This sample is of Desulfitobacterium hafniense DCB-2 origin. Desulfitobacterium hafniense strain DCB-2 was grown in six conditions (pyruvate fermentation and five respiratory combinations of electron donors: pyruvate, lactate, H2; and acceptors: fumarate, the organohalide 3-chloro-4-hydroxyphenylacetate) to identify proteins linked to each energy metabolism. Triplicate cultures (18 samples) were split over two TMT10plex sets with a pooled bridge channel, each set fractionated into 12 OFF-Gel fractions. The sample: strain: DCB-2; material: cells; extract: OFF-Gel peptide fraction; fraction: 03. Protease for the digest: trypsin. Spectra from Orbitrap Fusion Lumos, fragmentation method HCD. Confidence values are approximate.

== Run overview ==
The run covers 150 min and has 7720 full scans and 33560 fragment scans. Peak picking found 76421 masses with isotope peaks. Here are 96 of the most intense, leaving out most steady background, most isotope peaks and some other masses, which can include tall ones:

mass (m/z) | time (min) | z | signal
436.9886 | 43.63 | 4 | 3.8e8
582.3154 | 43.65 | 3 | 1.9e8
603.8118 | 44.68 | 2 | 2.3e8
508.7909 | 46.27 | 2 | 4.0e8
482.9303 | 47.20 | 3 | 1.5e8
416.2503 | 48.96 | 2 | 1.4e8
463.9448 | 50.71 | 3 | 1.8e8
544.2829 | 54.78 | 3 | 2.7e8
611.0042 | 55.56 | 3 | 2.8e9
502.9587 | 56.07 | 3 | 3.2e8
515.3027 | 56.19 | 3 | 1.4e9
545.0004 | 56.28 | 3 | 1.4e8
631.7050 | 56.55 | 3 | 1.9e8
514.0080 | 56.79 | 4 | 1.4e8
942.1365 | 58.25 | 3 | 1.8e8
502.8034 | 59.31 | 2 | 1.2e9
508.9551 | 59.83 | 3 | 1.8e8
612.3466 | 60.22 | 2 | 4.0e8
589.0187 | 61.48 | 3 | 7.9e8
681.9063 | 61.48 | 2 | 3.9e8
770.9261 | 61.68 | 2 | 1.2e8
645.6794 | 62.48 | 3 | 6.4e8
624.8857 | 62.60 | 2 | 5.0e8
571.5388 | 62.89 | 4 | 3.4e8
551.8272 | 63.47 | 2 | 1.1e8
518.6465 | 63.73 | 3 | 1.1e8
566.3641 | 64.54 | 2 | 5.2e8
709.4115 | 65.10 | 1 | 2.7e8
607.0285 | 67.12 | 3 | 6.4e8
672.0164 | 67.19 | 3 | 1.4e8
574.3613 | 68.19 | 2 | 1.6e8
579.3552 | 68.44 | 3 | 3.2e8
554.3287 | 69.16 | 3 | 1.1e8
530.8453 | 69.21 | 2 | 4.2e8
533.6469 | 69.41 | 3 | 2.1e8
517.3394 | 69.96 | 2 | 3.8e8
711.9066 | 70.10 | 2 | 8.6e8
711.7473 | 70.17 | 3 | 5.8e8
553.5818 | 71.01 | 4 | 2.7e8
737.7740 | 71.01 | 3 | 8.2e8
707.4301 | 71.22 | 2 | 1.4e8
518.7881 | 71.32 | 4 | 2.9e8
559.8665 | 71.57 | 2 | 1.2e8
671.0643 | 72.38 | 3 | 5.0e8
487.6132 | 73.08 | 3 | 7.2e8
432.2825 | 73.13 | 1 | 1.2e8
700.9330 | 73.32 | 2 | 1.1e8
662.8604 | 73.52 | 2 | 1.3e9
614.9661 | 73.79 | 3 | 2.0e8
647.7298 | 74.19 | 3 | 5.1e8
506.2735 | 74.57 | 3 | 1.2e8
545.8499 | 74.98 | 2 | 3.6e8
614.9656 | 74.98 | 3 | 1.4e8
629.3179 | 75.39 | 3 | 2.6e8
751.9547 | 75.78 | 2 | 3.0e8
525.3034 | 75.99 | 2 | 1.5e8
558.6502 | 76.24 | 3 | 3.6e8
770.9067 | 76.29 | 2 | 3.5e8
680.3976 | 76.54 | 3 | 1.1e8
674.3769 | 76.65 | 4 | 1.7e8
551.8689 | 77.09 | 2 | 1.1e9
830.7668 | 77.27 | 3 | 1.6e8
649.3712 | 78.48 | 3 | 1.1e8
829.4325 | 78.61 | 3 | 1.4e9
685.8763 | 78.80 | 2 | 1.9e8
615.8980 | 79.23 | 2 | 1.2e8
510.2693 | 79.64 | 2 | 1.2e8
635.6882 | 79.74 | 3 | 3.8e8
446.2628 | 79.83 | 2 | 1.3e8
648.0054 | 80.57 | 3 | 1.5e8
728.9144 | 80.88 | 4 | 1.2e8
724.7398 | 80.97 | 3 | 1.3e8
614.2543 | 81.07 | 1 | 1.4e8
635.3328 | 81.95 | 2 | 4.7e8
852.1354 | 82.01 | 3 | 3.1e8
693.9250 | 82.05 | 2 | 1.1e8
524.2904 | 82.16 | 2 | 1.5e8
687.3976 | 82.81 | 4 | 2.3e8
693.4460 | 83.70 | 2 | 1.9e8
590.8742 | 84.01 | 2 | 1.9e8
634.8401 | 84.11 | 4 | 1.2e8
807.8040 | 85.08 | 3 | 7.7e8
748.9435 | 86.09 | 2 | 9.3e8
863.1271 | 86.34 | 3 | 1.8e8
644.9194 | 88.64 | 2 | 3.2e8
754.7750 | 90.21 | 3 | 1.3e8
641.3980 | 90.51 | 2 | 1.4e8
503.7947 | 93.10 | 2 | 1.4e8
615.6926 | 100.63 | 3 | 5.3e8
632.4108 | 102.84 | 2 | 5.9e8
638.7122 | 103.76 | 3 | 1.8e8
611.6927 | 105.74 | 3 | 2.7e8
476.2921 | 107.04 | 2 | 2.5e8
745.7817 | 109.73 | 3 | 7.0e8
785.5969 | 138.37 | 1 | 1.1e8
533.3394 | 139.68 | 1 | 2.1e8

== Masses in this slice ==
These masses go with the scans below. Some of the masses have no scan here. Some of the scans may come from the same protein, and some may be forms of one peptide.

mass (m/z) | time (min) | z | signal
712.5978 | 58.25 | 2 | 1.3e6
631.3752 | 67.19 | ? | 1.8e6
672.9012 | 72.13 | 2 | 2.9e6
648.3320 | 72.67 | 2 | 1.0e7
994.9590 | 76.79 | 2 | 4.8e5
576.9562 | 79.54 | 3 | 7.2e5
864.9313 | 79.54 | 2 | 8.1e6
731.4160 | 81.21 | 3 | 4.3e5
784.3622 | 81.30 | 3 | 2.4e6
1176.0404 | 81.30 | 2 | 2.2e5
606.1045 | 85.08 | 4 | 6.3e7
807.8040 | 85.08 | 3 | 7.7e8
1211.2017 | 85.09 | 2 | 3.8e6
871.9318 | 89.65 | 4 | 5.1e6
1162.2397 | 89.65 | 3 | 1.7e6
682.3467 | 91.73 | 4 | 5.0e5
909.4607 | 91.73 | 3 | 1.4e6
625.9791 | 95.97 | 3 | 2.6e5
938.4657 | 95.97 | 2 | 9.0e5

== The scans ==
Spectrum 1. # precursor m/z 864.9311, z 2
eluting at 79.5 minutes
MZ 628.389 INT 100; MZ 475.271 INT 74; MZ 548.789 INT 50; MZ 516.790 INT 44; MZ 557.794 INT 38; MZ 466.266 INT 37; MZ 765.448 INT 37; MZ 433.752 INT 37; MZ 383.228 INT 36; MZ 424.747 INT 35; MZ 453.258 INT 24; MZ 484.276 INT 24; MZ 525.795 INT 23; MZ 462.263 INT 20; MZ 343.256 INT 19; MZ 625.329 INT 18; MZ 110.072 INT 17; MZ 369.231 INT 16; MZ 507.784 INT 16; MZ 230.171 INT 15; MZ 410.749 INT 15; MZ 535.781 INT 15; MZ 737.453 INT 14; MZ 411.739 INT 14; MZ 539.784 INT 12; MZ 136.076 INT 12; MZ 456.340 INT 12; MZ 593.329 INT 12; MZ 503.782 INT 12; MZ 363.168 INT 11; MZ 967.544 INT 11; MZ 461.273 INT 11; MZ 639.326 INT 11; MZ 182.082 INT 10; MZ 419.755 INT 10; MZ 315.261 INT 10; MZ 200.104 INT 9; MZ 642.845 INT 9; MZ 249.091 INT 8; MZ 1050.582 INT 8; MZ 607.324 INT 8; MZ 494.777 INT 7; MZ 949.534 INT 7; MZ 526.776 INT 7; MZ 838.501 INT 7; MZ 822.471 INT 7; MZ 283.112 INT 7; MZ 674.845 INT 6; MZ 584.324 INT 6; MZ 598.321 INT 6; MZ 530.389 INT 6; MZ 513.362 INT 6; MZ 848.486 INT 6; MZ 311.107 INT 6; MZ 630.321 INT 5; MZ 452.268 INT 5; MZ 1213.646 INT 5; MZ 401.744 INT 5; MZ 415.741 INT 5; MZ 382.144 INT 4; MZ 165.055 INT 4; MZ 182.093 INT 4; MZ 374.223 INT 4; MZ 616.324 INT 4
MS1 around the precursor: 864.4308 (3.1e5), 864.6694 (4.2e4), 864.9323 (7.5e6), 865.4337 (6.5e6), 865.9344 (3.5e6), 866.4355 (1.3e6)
Candidates: {"(+229.16)-IIGDHTTM(+15.99)YAQAY": "near certain"}
Peak annotations: y1 = 182.08; b1 = 343.26; b2 = 456.34; b3 = 513.36; b4 = 628.39; b5 = 765.45; b6++ = 433.75; b7 = 967.54; b7++ = 484.28; b8++ = 557.79; b9++ = 639.33; b10++ = 674.85; y3-H2O = 363.17; b6-H2O = 848.49; b6-H2O++ = 424.75; b7-H2O = 949.53; b7-H2O++ = 475.27; b8-CH4SO = 1050.58; b8-H2O++ = 548.79; b9-CH4SO = 1213.65; b9-H2O++ = 630.32; a1 = 315.26; a5 = 737.45; int. AQ = 200.10; int. TM(+15.99) = 249.09; int. M(+15.99)Y-CO = 283.11; int. M(+15.99)Y = 311.11; int. M(+15.99)YA = 382.14; immonium H = 110.07; immonium Y = 136.08; tag ion = 230.17

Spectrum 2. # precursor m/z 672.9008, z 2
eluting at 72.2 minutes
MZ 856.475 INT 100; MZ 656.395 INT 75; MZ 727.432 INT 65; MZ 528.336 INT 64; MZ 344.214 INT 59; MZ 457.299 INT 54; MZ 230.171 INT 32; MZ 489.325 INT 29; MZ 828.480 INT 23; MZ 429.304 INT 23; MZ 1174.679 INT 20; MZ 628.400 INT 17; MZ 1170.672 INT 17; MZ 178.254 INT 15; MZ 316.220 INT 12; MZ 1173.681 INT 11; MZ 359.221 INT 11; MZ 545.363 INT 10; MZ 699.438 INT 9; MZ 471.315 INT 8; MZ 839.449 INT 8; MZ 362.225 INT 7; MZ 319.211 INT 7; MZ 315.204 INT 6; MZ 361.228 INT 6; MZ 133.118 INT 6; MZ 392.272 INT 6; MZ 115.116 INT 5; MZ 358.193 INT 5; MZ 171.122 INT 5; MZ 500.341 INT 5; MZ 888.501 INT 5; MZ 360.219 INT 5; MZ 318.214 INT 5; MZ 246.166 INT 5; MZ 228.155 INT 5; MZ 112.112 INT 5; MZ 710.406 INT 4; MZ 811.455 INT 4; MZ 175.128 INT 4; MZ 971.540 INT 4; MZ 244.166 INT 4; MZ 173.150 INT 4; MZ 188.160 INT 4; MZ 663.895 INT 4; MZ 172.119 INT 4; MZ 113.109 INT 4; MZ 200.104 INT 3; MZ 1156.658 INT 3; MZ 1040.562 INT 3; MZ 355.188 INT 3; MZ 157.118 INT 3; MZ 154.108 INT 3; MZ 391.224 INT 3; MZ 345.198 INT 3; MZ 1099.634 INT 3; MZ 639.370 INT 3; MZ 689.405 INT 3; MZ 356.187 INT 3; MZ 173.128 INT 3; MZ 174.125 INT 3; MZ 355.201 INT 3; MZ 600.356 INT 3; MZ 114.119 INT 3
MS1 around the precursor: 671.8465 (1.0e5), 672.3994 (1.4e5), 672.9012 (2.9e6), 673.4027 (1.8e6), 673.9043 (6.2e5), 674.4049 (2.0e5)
Candidates: {"(+229.16)-NLAQAEP(+15.99)K(+229.16)": "very likely"}
Peak annotations: y2 = 489.33; y4 = 689.41; y6 = 888.50; b1 = 344.21; b2 = 457.30; b3 = 528.34; b4 = 656.40; b5 = 727.43; b6 = 856.48; y2-H2O = 471.32; y3-H2O = 600.36; b4-NH3 = 639.37; b5-NH3 = 710.41; b6-NH3 = 839.45; a1 = 316.22; a2 = 429.30; a3 = 500.34; a4 = 628.40; a5 = 699.44; a6 = 828.48; precursor-H2O++ = 663.90; int. AQ = 200.10; tag ion = 230.17

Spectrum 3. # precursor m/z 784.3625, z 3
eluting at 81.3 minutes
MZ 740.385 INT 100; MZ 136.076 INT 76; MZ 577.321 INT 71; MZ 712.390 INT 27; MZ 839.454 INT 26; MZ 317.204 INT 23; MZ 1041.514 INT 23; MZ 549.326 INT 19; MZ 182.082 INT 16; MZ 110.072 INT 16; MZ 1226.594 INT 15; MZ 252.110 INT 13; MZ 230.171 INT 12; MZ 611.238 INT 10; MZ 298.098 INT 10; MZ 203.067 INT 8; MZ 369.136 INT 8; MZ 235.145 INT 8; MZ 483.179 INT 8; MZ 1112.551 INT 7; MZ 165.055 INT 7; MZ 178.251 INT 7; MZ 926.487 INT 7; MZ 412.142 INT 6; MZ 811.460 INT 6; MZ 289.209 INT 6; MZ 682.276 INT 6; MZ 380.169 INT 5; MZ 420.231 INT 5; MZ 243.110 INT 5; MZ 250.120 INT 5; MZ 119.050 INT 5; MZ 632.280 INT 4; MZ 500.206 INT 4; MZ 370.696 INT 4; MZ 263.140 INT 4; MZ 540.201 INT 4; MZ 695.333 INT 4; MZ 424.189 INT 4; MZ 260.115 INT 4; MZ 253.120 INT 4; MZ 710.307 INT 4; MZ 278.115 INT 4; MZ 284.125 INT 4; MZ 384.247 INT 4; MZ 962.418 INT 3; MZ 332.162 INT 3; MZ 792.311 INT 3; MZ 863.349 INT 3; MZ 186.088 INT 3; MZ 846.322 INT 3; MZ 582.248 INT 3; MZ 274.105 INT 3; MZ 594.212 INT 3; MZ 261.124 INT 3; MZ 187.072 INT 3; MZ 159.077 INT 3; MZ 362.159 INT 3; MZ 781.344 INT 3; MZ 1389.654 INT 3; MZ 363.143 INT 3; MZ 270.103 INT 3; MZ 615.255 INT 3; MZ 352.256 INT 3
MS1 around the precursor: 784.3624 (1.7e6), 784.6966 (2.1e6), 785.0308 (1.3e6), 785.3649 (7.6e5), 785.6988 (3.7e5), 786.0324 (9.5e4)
Candidates: {"(+229.16)-SPYYVSDANYVAC(+57.02)HNQAY": "near certain"}
Peak annotations: y1 = 182.08; y2 = 253.12; y5 = 632.28; y6 = 792.31; y7 = 863.35; y8 = 962.42; b1 = 317.20; b3 = 577.32; b4 = 740.39; b5 = 839.45; b6 = 926.49; b7 = 1041.51; b8 = 1112.55; b9 = 1226.59; b10 = 1389.65; y5-NH3 = 615.26; y7-NH3 = 846.32; a1 = 289.21; a3 = 549.33; a4 = 712.39; a5 = 811.46; int. DA-CO = 159.08; int. AN = 186.09; int. DA = 187.07; int. SD = 203.07; int. YV-CO = 235.15; int. NQ = 243.11; int. NY-CO = 250.12; int. HN = 252.11; int. PY = 261.12; int. YV = 263.14; int. C(+57.02)H-CO = 270.10; int. SDA = 274.11; int. NY = 278.12; int. C(+57.02)H = 298.10; int. AC(+57.02)H = 369.14; int. HNQ = 380.17; int. C(+57.02)HN = 412.14; int. PYY = 424.19; int. AC(+57.02)HN = 483.18; int. C(+57.02)HNQ = 540.20; immonium H = 110.07; immonium Y = 136.08; tag ion = 230.17

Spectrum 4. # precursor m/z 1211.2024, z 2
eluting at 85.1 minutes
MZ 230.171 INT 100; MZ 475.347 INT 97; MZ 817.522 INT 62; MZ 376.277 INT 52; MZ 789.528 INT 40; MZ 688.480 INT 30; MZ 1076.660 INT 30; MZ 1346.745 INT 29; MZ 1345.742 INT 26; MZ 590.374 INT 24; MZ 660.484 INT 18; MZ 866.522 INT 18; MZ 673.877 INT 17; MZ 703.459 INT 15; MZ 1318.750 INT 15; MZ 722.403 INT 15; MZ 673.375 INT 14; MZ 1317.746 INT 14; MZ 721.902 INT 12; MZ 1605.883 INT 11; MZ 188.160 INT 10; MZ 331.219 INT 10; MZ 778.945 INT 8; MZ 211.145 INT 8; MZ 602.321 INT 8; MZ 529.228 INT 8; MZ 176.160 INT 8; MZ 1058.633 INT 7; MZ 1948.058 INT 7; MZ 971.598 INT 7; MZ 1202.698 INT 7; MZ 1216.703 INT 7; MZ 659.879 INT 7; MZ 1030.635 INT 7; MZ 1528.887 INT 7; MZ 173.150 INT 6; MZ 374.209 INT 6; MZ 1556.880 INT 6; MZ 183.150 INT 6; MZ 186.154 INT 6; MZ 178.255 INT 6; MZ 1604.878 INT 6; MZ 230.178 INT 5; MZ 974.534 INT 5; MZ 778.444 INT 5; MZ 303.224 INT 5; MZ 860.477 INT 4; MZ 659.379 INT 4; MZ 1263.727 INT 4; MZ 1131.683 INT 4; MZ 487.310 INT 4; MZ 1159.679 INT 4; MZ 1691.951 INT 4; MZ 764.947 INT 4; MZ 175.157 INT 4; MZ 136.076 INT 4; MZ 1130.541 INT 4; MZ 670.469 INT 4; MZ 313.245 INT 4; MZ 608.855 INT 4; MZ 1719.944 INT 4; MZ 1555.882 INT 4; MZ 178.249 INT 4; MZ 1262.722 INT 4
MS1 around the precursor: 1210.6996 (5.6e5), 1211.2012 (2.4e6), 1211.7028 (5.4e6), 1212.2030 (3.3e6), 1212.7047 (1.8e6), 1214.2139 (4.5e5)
Candidates: {"(+229.16)-TK(+229.16)EPGSTGEPLYLDVK(+229.16)": "near certain"}
Peak annotations: y1 = 376.28; y2 = 475.35; y3 = 590.37; y4 = 703.46; y5 = 866.52; y7 = 1076.66; y9 = 1262.72; y13 = 1604.88; b1 = 331.22; b2 = 688.48; b3 = 817.52; b5 = 971.60; b6 = 1058.63; b7 = 1159.68; b8 = 1216.70; b8++ = 608.86; b9 = 1345.74; b9++ = 673.38; b10++ = 721.90; b11 = 1555.88; b11++ = 778.44; y10-NH3 = 1346.75; y10-NH3++ = 673.88; b2-H2O = 670.47; a1 = 303.22; a2 = 660.48; a3 = 789.53; a6 = 1030.64; a7 = 1131.68; a9 = 1317.75; precursor-NH3++ = 1202.70; int. PL-CO = 183.15; int. PL = 211.15; int. PLY = 374.21; int. K(+229.16)E = 487.31; int. PGSTGE = 529.23; int. PLYLD = 602.32; immonium Y = 136.08; tag ion = 230.17; b10++ isotope = 722.40; b11++ isotope = 778.95; y9 isotope = 1263.73; a9 isotope = 1318.75; b11 isotope = 1556.88

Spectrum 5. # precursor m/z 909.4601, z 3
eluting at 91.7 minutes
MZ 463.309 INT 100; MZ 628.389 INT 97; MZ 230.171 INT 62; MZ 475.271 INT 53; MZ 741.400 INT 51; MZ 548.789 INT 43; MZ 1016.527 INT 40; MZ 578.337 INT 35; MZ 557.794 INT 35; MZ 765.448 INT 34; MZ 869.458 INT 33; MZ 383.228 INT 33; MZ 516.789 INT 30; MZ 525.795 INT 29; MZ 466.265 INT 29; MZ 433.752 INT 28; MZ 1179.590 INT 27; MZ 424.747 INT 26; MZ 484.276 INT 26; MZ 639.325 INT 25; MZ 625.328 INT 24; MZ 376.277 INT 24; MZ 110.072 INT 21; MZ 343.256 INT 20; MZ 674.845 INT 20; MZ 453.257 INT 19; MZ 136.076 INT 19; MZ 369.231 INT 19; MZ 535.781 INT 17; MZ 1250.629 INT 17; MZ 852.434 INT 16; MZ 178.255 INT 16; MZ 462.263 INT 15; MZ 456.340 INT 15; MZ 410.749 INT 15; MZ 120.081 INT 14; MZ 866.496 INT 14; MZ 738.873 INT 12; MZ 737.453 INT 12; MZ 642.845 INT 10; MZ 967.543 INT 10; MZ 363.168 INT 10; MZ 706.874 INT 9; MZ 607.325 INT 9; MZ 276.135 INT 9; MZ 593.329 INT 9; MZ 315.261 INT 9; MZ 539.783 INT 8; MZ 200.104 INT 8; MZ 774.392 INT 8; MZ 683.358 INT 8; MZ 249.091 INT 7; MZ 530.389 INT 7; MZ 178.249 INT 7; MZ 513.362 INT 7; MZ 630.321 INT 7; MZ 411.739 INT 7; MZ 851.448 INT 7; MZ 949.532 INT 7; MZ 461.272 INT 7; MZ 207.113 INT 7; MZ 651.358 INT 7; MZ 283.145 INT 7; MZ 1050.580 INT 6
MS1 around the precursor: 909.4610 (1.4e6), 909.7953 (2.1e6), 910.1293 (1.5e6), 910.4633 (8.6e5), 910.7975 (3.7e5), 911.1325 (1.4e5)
Relative to scan 1, the neutral mass is about 997.51 Da heavier. Recurring here: that scan's b4, b5, b6++, b7, b7++, b8++, b9++ and b10++. Shifted by that mass: scan 1's y1 to 1179.59 (y7 here).
Candidates: {"(+229.16)-IIGDHTTM(+15.99)YAQAYFQYDSK(+229.16)": "near certain"}
Peak annotations: y1 = 376.28; y2 = 463.31; y3 = 578.34; y4 = 741.40; y5 = 869.46; y6 = 1016.53; y7 = 1179.59; y8 = 1250.63; b1 = 343.26; b2 = 456.34; b3 = 513.36; b4 = 628.39; b5 = 765.45; b5++ = 383.23; b6 = 866.50; b6++ = 433.75; b7 = 967.54; b7++ = 484.28; b8++ = 557.79; b9++ = 639.33; b10++ = 674.85; b11++ = 738.87; b12++ = 774.39; y5-H2O = 851.45; y5-NH3 = 852.43; b6-H2O++ = 424.75; b7-H2O = 949.53; b7-H2O++ = 475.27; b8-CH4SO = 1050.58; b8-H2O++ = 548.79; b9-H2O++ = 630.32; a1 = 315.26; a5 = 737.45; int. AQ = 200.10; int. TM(+15.99) = 249.09; int. FQ = 276.14; int. YAQ = 363.17; immonium H = 110.07; immonium F = 120.08; immonium Y = 136.08; tag ion = 230.17

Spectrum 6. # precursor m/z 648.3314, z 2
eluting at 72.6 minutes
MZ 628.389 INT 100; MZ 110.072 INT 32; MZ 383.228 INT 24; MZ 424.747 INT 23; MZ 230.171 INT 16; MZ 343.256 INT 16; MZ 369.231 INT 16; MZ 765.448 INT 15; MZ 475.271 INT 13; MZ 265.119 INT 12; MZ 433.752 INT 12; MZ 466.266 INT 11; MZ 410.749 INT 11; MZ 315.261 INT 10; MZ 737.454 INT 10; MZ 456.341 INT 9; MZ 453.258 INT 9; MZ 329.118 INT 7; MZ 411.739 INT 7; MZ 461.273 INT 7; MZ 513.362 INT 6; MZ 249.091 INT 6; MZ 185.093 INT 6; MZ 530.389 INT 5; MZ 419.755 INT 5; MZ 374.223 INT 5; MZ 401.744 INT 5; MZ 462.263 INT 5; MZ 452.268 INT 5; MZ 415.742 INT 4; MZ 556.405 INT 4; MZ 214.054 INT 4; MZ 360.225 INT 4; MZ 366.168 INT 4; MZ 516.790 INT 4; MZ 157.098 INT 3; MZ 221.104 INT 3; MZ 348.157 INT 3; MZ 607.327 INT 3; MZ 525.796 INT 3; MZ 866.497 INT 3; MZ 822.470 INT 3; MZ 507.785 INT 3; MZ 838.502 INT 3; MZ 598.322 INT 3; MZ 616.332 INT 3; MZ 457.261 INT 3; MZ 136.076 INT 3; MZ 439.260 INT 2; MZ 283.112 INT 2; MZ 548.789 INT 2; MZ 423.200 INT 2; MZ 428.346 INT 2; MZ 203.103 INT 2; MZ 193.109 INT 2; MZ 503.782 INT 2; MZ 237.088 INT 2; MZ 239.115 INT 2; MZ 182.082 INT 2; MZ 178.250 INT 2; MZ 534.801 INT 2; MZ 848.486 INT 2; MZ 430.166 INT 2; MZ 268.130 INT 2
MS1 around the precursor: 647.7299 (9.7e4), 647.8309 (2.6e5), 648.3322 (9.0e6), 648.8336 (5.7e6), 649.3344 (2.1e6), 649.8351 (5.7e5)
Against scan 1, the neutral mass is about 433.20 Da lighter. Recurring here: that scan's b1, b2, b3, b4, b5, b6++ and y1.
Candidates: {"(+229.16)-IIGDHTTM(+15.99)Y": "near certain"}
Peak annotations: y1 = 182.08; y2 = 329.12; y3 = 430.17; b1 = 343.26; b2 = 456.34; b3 = 513.36; b4 = 628.39; b5 = 765.45; b5++ = 383.23; b6 = 866.50; b6++ = 433.75; y2-CH4SO = 265.12; y3-CH4SO = 366.17; b5-H2O++ = 374.22; b6-H2O = 848.49; b6-H2O++ = 424.75; b7-H2O++ = 475.27; b8-H2O++ = 548.79; a1 = 315.26; a2 = 428.35; a5 = 737.45; a6 = 838.50; precursor-CH4SO++ = 616.33; int. TT-H2O = 185.09; int. TT = 203.10; int. HT-H2O = 221.10; int. HT = 239.12; int. TM(+15.99) = 249.09; int. IGDH = 423.20; immonium H = 110.07; immonium Y = 136.08; tag ion = 230.17

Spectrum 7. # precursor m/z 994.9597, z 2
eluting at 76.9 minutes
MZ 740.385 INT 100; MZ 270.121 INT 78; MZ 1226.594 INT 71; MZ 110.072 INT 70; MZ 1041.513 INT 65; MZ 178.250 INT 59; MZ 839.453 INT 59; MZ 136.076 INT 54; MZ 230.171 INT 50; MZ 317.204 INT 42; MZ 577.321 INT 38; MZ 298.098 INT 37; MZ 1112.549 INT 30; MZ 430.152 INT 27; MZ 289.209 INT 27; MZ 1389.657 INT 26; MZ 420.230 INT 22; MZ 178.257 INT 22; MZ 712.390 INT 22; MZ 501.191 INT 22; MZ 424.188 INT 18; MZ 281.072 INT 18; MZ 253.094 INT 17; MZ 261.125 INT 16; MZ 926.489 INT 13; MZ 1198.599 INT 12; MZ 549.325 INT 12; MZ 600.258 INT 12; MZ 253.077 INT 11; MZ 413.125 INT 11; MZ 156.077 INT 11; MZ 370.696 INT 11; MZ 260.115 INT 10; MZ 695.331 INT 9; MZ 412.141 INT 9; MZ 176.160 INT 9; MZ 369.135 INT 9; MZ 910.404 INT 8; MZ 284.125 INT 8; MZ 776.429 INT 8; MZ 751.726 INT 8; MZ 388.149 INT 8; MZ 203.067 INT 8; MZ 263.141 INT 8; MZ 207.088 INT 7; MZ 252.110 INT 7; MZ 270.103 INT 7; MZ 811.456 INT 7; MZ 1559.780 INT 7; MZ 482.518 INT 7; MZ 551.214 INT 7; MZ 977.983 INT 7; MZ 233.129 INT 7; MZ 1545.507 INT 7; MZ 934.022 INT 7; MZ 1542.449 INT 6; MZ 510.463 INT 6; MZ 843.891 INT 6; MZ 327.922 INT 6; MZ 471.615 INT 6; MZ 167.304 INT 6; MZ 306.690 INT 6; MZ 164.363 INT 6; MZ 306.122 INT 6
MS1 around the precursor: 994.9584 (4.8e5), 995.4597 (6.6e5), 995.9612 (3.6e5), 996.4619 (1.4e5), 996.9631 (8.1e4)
Relative to scan 3, the neutral mass is about 362.16 Da lighter. Recurring here: scan 3's b3, b4, b5, b6, b7, b8, b9 and b10. Moved by the same mass: scan 3's y5 to 270.12 (y2 here), y6 to 430.15 (y3 here), y7 to 501.19 (y4 here), y8 to 600.26 (y5 here).
Candidates: {"(+229.16)-SPYYVSDANYVAC(+57.02)HN": "near certain"}
Peak annotations: y2 = 270.12; y3 = 430.15; y4 = 501.19; y5 = 600.26; b1 = 317.20; b3 = 577.32; b4 = 740.39; b5 = 839.45; b6 = 926.49; b7 = 1041.51; b8 = 1112.55; b9 = 1226.59; b10 = 1389.66; y2-H2O = 252.11; y2-NH3 = 253.09; y3-H2O = 412.14; y3-NH3 = 413.13; a1 = 289.21; a3 = 549.33; a4 = 712.39; a5 = 811.46; a9 = 1198.60; int. SD = 203.07; int. PY-CO = 233.13; int. PY = 261.13; int. YV = 263.14; int. C(+57.02)H-CO = 270.10; int. C(+57.02)H = 298.10; int. AC(+57.02)H = 369.14; int. SDAN = 388.15; int. PYY = 424.19; immonium H = 110.07; immonium Y = 136.08; tag ion = 230.17

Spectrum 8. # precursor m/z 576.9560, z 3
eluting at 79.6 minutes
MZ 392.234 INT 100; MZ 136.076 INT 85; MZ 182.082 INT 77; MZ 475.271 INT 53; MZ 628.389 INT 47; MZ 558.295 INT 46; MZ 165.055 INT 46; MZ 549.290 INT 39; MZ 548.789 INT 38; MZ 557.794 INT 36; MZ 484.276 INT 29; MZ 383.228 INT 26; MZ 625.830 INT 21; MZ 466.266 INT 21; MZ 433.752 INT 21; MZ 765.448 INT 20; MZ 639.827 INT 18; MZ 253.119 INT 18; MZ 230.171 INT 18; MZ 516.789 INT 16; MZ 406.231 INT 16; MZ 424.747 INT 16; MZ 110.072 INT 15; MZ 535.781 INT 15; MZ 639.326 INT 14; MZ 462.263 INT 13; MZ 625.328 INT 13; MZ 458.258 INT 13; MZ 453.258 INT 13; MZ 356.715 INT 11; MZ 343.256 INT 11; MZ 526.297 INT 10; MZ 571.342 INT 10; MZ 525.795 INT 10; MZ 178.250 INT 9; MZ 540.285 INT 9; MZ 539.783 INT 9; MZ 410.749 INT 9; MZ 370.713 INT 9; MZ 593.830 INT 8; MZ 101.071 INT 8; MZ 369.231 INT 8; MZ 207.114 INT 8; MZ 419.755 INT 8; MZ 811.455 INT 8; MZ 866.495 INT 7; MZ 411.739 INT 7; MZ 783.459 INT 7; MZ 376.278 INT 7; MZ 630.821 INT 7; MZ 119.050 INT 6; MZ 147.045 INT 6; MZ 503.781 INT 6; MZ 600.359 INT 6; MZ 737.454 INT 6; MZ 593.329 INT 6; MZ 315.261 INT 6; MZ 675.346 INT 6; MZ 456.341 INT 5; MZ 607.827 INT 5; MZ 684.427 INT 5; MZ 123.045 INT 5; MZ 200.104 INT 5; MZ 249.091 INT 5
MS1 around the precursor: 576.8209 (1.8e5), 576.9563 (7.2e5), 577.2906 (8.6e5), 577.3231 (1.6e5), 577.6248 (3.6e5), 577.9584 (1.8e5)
Same neutral mass as scan 1, at another charge and at about the same time. Recurring here: scan 1's b2, b4, b5, b6++, b7++, b8++, b9++ and y1.
Candidates: {"(+229.16)-IIGDHTTM(+15.99)YAQAY": "near certain"}
Peak annotations: y1 = 182.08; y2 = 253.12; b1 = 343.26; b2 = 456.34; b4 = 628.39; b5 = 765.45; b5++ = 383.23; b6 = 866.50; b6++ = 433.75; b7++ = 484.28; b8++ = 557.79; b9++ = 639.33; b6-H2O++ = 424.75; b7-H2O++ = 475.27; b8-H2O++ = 548.79; a1 = 315.26; a5 = 737.45; int. AQ = 200.10; int. TM(+15.99) = 249.09; immonium Q = 101.07; immonium H = 110.07; immonium Y = 136.08; tag ion = 230.17; b8-H2O++ isotope = 549.29; b8++ isotope = 558.30; b9++ isotope = 639.83

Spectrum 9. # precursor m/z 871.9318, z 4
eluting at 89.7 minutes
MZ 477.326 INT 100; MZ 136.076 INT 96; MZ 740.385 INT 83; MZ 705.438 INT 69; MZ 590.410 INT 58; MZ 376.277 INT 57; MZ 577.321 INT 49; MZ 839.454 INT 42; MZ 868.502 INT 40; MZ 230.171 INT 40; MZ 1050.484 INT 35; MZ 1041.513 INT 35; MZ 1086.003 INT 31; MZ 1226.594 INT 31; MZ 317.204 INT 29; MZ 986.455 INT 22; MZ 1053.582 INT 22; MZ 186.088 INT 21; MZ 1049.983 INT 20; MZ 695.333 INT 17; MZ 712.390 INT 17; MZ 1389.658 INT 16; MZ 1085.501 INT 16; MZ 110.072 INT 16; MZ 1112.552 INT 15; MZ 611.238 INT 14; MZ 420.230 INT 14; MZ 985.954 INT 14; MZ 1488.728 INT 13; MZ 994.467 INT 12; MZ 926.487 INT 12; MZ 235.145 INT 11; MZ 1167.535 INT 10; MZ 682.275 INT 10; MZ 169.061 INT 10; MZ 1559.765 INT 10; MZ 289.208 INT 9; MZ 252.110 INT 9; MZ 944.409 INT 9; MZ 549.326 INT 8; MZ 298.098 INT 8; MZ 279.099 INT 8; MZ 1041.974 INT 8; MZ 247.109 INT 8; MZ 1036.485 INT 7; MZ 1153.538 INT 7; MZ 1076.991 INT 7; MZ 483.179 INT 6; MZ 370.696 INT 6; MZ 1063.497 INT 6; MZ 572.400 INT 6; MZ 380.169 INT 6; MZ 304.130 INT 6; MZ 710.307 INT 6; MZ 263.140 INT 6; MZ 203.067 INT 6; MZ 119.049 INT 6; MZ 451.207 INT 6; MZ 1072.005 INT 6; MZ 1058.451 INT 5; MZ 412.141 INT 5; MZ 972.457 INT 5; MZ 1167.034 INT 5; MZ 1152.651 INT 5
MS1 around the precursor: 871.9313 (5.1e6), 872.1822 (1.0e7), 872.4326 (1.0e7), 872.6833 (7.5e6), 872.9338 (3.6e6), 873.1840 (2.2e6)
Relative to scan 3, this peptide measures about 1133.63 Da heavier. Recurring here: scan 3's b3, b4, b5, b6, b7, b8, b9 and b10.
Candidates: {"(+229.16)-SPYYVSDANYVAC(+57.02)HNQAYVGQYDLTK(+229.16)": "near certain"}
Peak annotations: y1 = 376.28; y2 = 477.33; y3 = 590.41; y4 = 705.44; y5 = 868.50; y7 = 1053.58; y8 = 1152.65; b1 = 317.20; b3 = 577.32; b4 = 740.39; b5 = 839.45; b6 = 926.49; b7 = 1041.51; b8 = 1112.55; b9 = 1226.59; b10 = 1389.66; b11 = 1488.73; b12 = 1559.77; b15++ = 985.95; b16++ = 1049.98; b17++ = 1085.50; b18++ = 1167.03; y3-H2O = 572.40; b17-NH3++ = 1076.99; a1 = 289.21; a3 = 549.33; a4 = 712.39; int. AN = 186.09; int. SD = 203.07; int. YV-CO = 235.15; int. HN = 252.11; int. YV = 263.14; int. YD = 279.10; int. C(+57.02)H = 298.10; int. HNQ = 380.17; int. C(+57.02)HN = 412.14; int. HNQA = 451.21; int. AC(+57.02)HN = 483.18; immonium H = 110.07; immonium Y = 136.08; tag ion = 230.17; b15++ isotope = 986.46; b16++ isotope = 1050.48; b17++ isotope = 1086.00; b18++ isotope = 1167.54

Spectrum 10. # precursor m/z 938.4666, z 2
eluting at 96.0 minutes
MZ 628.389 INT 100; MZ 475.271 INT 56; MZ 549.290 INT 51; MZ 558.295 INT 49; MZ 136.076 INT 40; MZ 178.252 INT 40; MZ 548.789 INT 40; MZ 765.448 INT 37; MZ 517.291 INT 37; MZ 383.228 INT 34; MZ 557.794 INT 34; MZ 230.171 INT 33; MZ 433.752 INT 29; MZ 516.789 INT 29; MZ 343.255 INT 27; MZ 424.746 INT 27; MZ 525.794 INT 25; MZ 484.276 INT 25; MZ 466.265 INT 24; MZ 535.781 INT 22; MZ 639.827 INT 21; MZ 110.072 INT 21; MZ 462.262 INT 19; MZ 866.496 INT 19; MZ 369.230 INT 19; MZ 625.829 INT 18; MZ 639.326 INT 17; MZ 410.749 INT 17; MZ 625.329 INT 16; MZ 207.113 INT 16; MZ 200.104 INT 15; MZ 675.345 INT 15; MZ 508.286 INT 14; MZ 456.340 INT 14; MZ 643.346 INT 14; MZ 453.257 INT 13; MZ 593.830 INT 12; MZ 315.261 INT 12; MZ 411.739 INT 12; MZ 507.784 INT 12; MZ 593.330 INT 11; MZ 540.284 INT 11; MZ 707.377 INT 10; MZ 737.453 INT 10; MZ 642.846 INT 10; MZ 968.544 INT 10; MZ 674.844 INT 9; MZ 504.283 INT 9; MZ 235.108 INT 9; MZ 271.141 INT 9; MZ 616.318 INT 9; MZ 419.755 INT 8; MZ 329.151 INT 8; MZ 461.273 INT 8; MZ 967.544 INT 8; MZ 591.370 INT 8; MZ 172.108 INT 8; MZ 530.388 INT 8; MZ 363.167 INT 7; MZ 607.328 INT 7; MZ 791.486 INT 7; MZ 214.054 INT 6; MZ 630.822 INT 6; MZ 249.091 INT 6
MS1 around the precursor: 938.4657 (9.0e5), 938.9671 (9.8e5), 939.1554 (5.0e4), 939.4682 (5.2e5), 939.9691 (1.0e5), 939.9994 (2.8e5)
Against scan 1, this peptide measures about 147.07 Da heavier. The peaks in common include scan 1's b2, b4, b5, b7, b7++, b8++, b9++ and b10++. Moved by the same mass: that scan's y1 to 329.15 (y2 here).
Candidates: {"(+229.16)-IIGDHTTM(+15.99)YAQAYF": "near certain"}
Peak annotations: y2 = 329.15; b1 = 343.26; b2 = 456.34; b4 = 628.39; b5 = 765.45; b6 = 866.50; b7 = 967.54; b7++ = 484.28; b8++ = 557.79; b9++ = 639.33; b10++ = 674.84; b7-H2O++ = 475.27; b8-H2O++ = 548.79; a1 = 315.26; a5 = 737.45; int. AQA = 271.14; int. YAQ = 363.17; immonium H = 110.07; immonium Y = 136.08; tag ion = 230.17; b8-H2O++ isotope = 549.29; b9++ isotope = 639.83; b10++ isotope = 675.35; b7 isotope = 968.54

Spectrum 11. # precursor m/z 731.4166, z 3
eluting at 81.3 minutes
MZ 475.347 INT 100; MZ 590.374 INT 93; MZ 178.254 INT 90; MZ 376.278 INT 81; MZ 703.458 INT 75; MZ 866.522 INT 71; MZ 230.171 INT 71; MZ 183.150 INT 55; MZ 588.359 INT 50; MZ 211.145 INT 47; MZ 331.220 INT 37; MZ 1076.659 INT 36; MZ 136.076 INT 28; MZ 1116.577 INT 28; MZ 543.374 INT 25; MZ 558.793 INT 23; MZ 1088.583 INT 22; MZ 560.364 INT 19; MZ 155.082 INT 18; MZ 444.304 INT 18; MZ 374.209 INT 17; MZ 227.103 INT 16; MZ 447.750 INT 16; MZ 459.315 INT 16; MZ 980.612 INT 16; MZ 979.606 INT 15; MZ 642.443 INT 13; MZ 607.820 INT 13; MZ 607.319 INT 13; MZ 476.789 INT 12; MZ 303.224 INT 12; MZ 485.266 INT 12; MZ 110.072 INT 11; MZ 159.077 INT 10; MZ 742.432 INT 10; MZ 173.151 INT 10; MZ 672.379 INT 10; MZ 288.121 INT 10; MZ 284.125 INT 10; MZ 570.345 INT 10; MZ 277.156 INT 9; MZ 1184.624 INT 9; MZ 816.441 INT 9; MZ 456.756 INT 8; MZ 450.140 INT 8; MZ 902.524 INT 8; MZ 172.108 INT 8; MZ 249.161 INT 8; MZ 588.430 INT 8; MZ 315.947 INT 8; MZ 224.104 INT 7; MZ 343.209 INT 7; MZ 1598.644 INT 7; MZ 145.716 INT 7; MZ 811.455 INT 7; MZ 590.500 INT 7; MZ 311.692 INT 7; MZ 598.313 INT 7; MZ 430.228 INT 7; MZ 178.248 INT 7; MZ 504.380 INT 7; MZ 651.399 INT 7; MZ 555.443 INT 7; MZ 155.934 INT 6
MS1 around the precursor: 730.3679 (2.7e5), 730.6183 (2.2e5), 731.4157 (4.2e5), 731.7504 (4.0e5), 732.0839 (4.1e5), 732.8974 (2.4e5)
Relative to scan 4, the neutral mass is about 229.16 Da lighter. Shared peaks include that scan's y1, y2, y3, y4, y5 and y7. Shifted by that mass, divided by the ion's charge: scan 4's b2 to 459.32, b3 to 588.36, b5 to 742.43, b9 to 1116.58, b9++ to 558.79.
Candidates: {"TK(+229.16)EPGSTGEPLYLDVK(+229.16)": "near certain"}
Peak annotations: y1 = 376.28; y2 = 475.35; y3 = 590.37; y4 = 703.46; y5 = 866.52; y6 = 979.61; y7 = 1076.66; b2 = 459.32; b3 = 588.36; b4++ = 343.21; b5 = 742.43; b9 = 1116.58; b9++ = 558.79; b10++ = 607.32; b3-H2O = 570.35; b6-H2O = 811.46; b7-H2O++ = 456.76; b8-H2O++ = 485.27; b10-H2O++ = 598.31; a3 = 560.36; a9 = 1088.58; int. PG = 155.08; int. TG = 159.08; int. PL-CO = 183.15; int. PL = 211.15; int. EP = 227.10; int. LY-CO = 249.16; int. LY = 277.16; int. EPG = 284.13; int. TGE = 288.12; int. PLY = 374.21; immonium Y = 136.08; tag ion = 230.17; b10++ isotope = 607.82; y6 isotope = 980.61

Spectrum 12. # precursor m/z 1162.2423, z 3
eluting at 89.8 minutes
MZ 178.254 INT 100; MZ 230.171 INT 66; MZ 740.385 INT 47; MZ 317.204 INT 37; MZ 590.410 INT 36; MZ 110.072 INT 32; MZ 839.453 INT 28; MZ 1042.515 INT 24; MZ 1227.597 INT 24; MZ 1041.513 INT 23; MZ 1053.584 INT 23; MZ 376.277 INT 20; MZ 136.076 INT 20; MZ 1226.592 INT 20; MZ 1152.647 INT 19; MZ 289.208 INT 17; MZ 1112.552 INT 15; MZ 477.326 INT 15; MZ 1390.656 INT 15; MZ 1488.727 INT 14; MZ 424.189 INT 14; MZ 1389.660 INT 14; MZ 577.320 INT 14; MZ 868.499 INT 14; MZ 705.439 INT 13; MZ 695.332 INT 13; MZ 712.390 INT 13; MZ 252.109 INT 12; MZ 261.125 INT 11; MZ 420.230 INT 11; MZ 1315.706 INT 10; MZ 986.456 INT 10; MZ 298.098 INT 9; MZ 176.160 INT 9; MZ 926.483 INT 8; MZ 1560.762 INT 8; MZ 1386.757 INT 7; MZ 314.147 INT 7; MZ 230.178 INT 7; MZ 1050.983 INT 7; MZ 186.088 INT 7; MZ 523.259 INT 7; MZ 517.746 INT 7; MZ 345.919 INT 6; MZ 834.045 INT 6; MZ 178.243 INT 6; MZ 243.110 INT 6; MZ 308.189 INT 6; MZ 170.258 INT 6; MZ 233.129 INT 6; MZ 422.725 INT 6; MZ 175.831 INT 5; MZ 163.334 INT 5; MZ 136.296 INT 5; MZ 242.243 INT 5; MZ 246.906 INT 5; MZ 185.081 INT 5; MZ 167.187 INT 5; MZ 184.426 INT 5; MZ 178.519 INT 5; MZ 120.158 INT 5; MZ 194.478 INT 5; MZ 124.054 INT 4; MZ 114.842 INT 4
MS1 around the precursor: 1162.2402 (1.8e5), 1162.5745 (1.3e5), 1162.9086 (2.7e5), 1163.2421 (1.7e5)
Same neutral mass as scan 9, in a different charge state and at about the same time. The peaks in common include that scan's b11, y1, y2, y3, y4, y5, y7 and y8.
Candidates: {"(+229.16)-SPYYVSDANYVAC(+57.02)HNQAYVGQYDLTK(+229.16)": "near certain"}
Peak annotations: y1 = 376.28; y2 = 477.33; y3 = 590.41; y4 = 705.44; y5 = 868.50; y7 = 1053.58; y8 = 1152.65; y9 = 1315.71; y10 = 1386.76; b1 = 317.20; b3 = 577.32; b4 = 740.39; b5 = 839.45; b6 = 926.48; b7 = 1041.51; b8 = 1112.55; b9 = 1226.59; b10 = 1389.66; b11 = 1488.73; a1 = 289.21; a4 = 712.39; int. AN = 186.09; int. PY-CO = 233.13; int. NQ = 243.11; int. HN = 252.11; int. PY = 261.13; int. C(+57.02)H = 298.10; int. NQA = 314.15; int. PYY = 424.19; int. PYYV = 523.26; immonium H = 110.07; immonium Y = 136.08; tag ion = 230.17; b7 isotope = 1042.52; b9 isotope = 1227.60; b10 isotope = 1390.66

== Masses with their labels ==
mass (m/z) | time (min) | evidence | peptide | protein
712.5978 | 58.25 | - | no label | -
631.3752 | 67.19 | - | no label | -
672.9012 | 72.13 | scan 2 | (+229.16)-NLAQAEP(+15.99)K(+229.16) | Pyruvate:ferredoxin oxidoreductase (B8FY18)
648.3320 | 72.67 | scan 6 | (+229.16)-IIGDHTTM(+15.99)Y | Pyruvate:ferredoxin oxidoreductase (B8FY18)
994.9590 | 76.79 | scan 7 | (+229.16)-SPYYVSDANYVAC(+57.02)HN | Pyruvate:ferredoxin oxidoreductase (B8FY18)
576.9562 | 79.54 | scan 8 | (+229.16)-IIGDHTTM(+15.99)YAQAY | Pyruvate:ferredoxin oxidoreductase (B8FY18)
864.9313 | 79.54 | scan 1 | (+229.16)-IIGDHTTM(+15.99)YAQAY | Pyruvate:ferredoxin oxidoreductase (B8FY18)
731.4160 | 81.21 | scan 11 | TK(+229.16)EPGSTGEPLYLDVK(+229.16) | Pyruvate:ferredoxin oxidoreductase (B8FY18)
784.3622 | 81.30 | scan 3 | (+229.16)-SPYYVSDANYVAC(+57.02)HNQAY | Pyruvate:ferredoxin oxidoreductase (B8FY18)
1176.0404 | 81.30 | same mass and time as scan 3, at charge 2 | (+229.16)-SPYYVSDANYVAC(+57.02)HNQAY | Pyruvate:ferredoxin oxidoreductase (B8FY18)
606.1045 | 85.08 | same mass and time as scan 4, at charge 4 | (+229.16)-TK(+229.16)EPGSTGEPLYLDVK(+229.16) | Pyruvate:ferredoxin oxidoreductase (B8FY18)
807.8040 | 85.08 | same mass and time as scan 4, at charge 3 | (+229.16)-TK(+229.16)EPGSTGEPLYLDVK(+229.16) | Pyruvate:ferredoxin oxidoreductase (B8FY18)
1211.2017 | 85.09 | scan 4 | (+229.16)-TK(+229.16)EPGSTGEPLYLDVK(+229.16) | Pyruvate:ferredoxin oxidoreductase (B8FY18)
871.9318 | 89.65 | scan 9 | (+229.16)-SPYYVSDANYVAC(+57.02)HNQAYVGQYDLTK(+229.16) | Pyruvate:ferredoxin oxidoreductase (B8FY18)
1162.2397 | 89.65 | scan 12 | (+229.16)-SPYYVSDANYVAC(+57.02)HNQAYVGQYDLTK(+229.16) | Pyruvate:ferredoxin oxidoreductase (B8FY18)
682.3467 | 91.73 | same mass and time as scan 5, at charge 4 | (+229.16)-IIGDHTTM(+15.99)YAQAYFQYDSK(+229.16) | Pyruvate:ferredoxin oxidoreductase (B8FY18)
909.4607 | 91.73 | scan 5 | (+229.16)-IIGDHTTM(+15.99)YAQAYFQYDSK(+229.16) | Pyruvate:ferredoxin oxidoreductase (B8FY18)
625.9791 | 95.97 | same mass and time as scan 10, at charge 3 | (+229.16)-IIGDHTTM(+15.99)YAQAYF | Pyruvate:ferredoxin oxidoreductase (B8FY18)
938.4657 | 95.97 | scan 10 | (+229.16)-IIGDHTTM(+15.99)YAQAYF | Pyruvate:ferredoxin oxidoreductase (B8FY18)

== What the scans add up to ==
- Scans 1, 2, 3, 4, 5, 6, 7, 8, 9, 10, 11 and 12: 9 peptides of Pyruvate:ferredoxin oxidoreductase (Dhaf_0054, B8FY18). These scans cover residues 329-344, 379-386, 438-456 and 475-500 of its 1176 residues.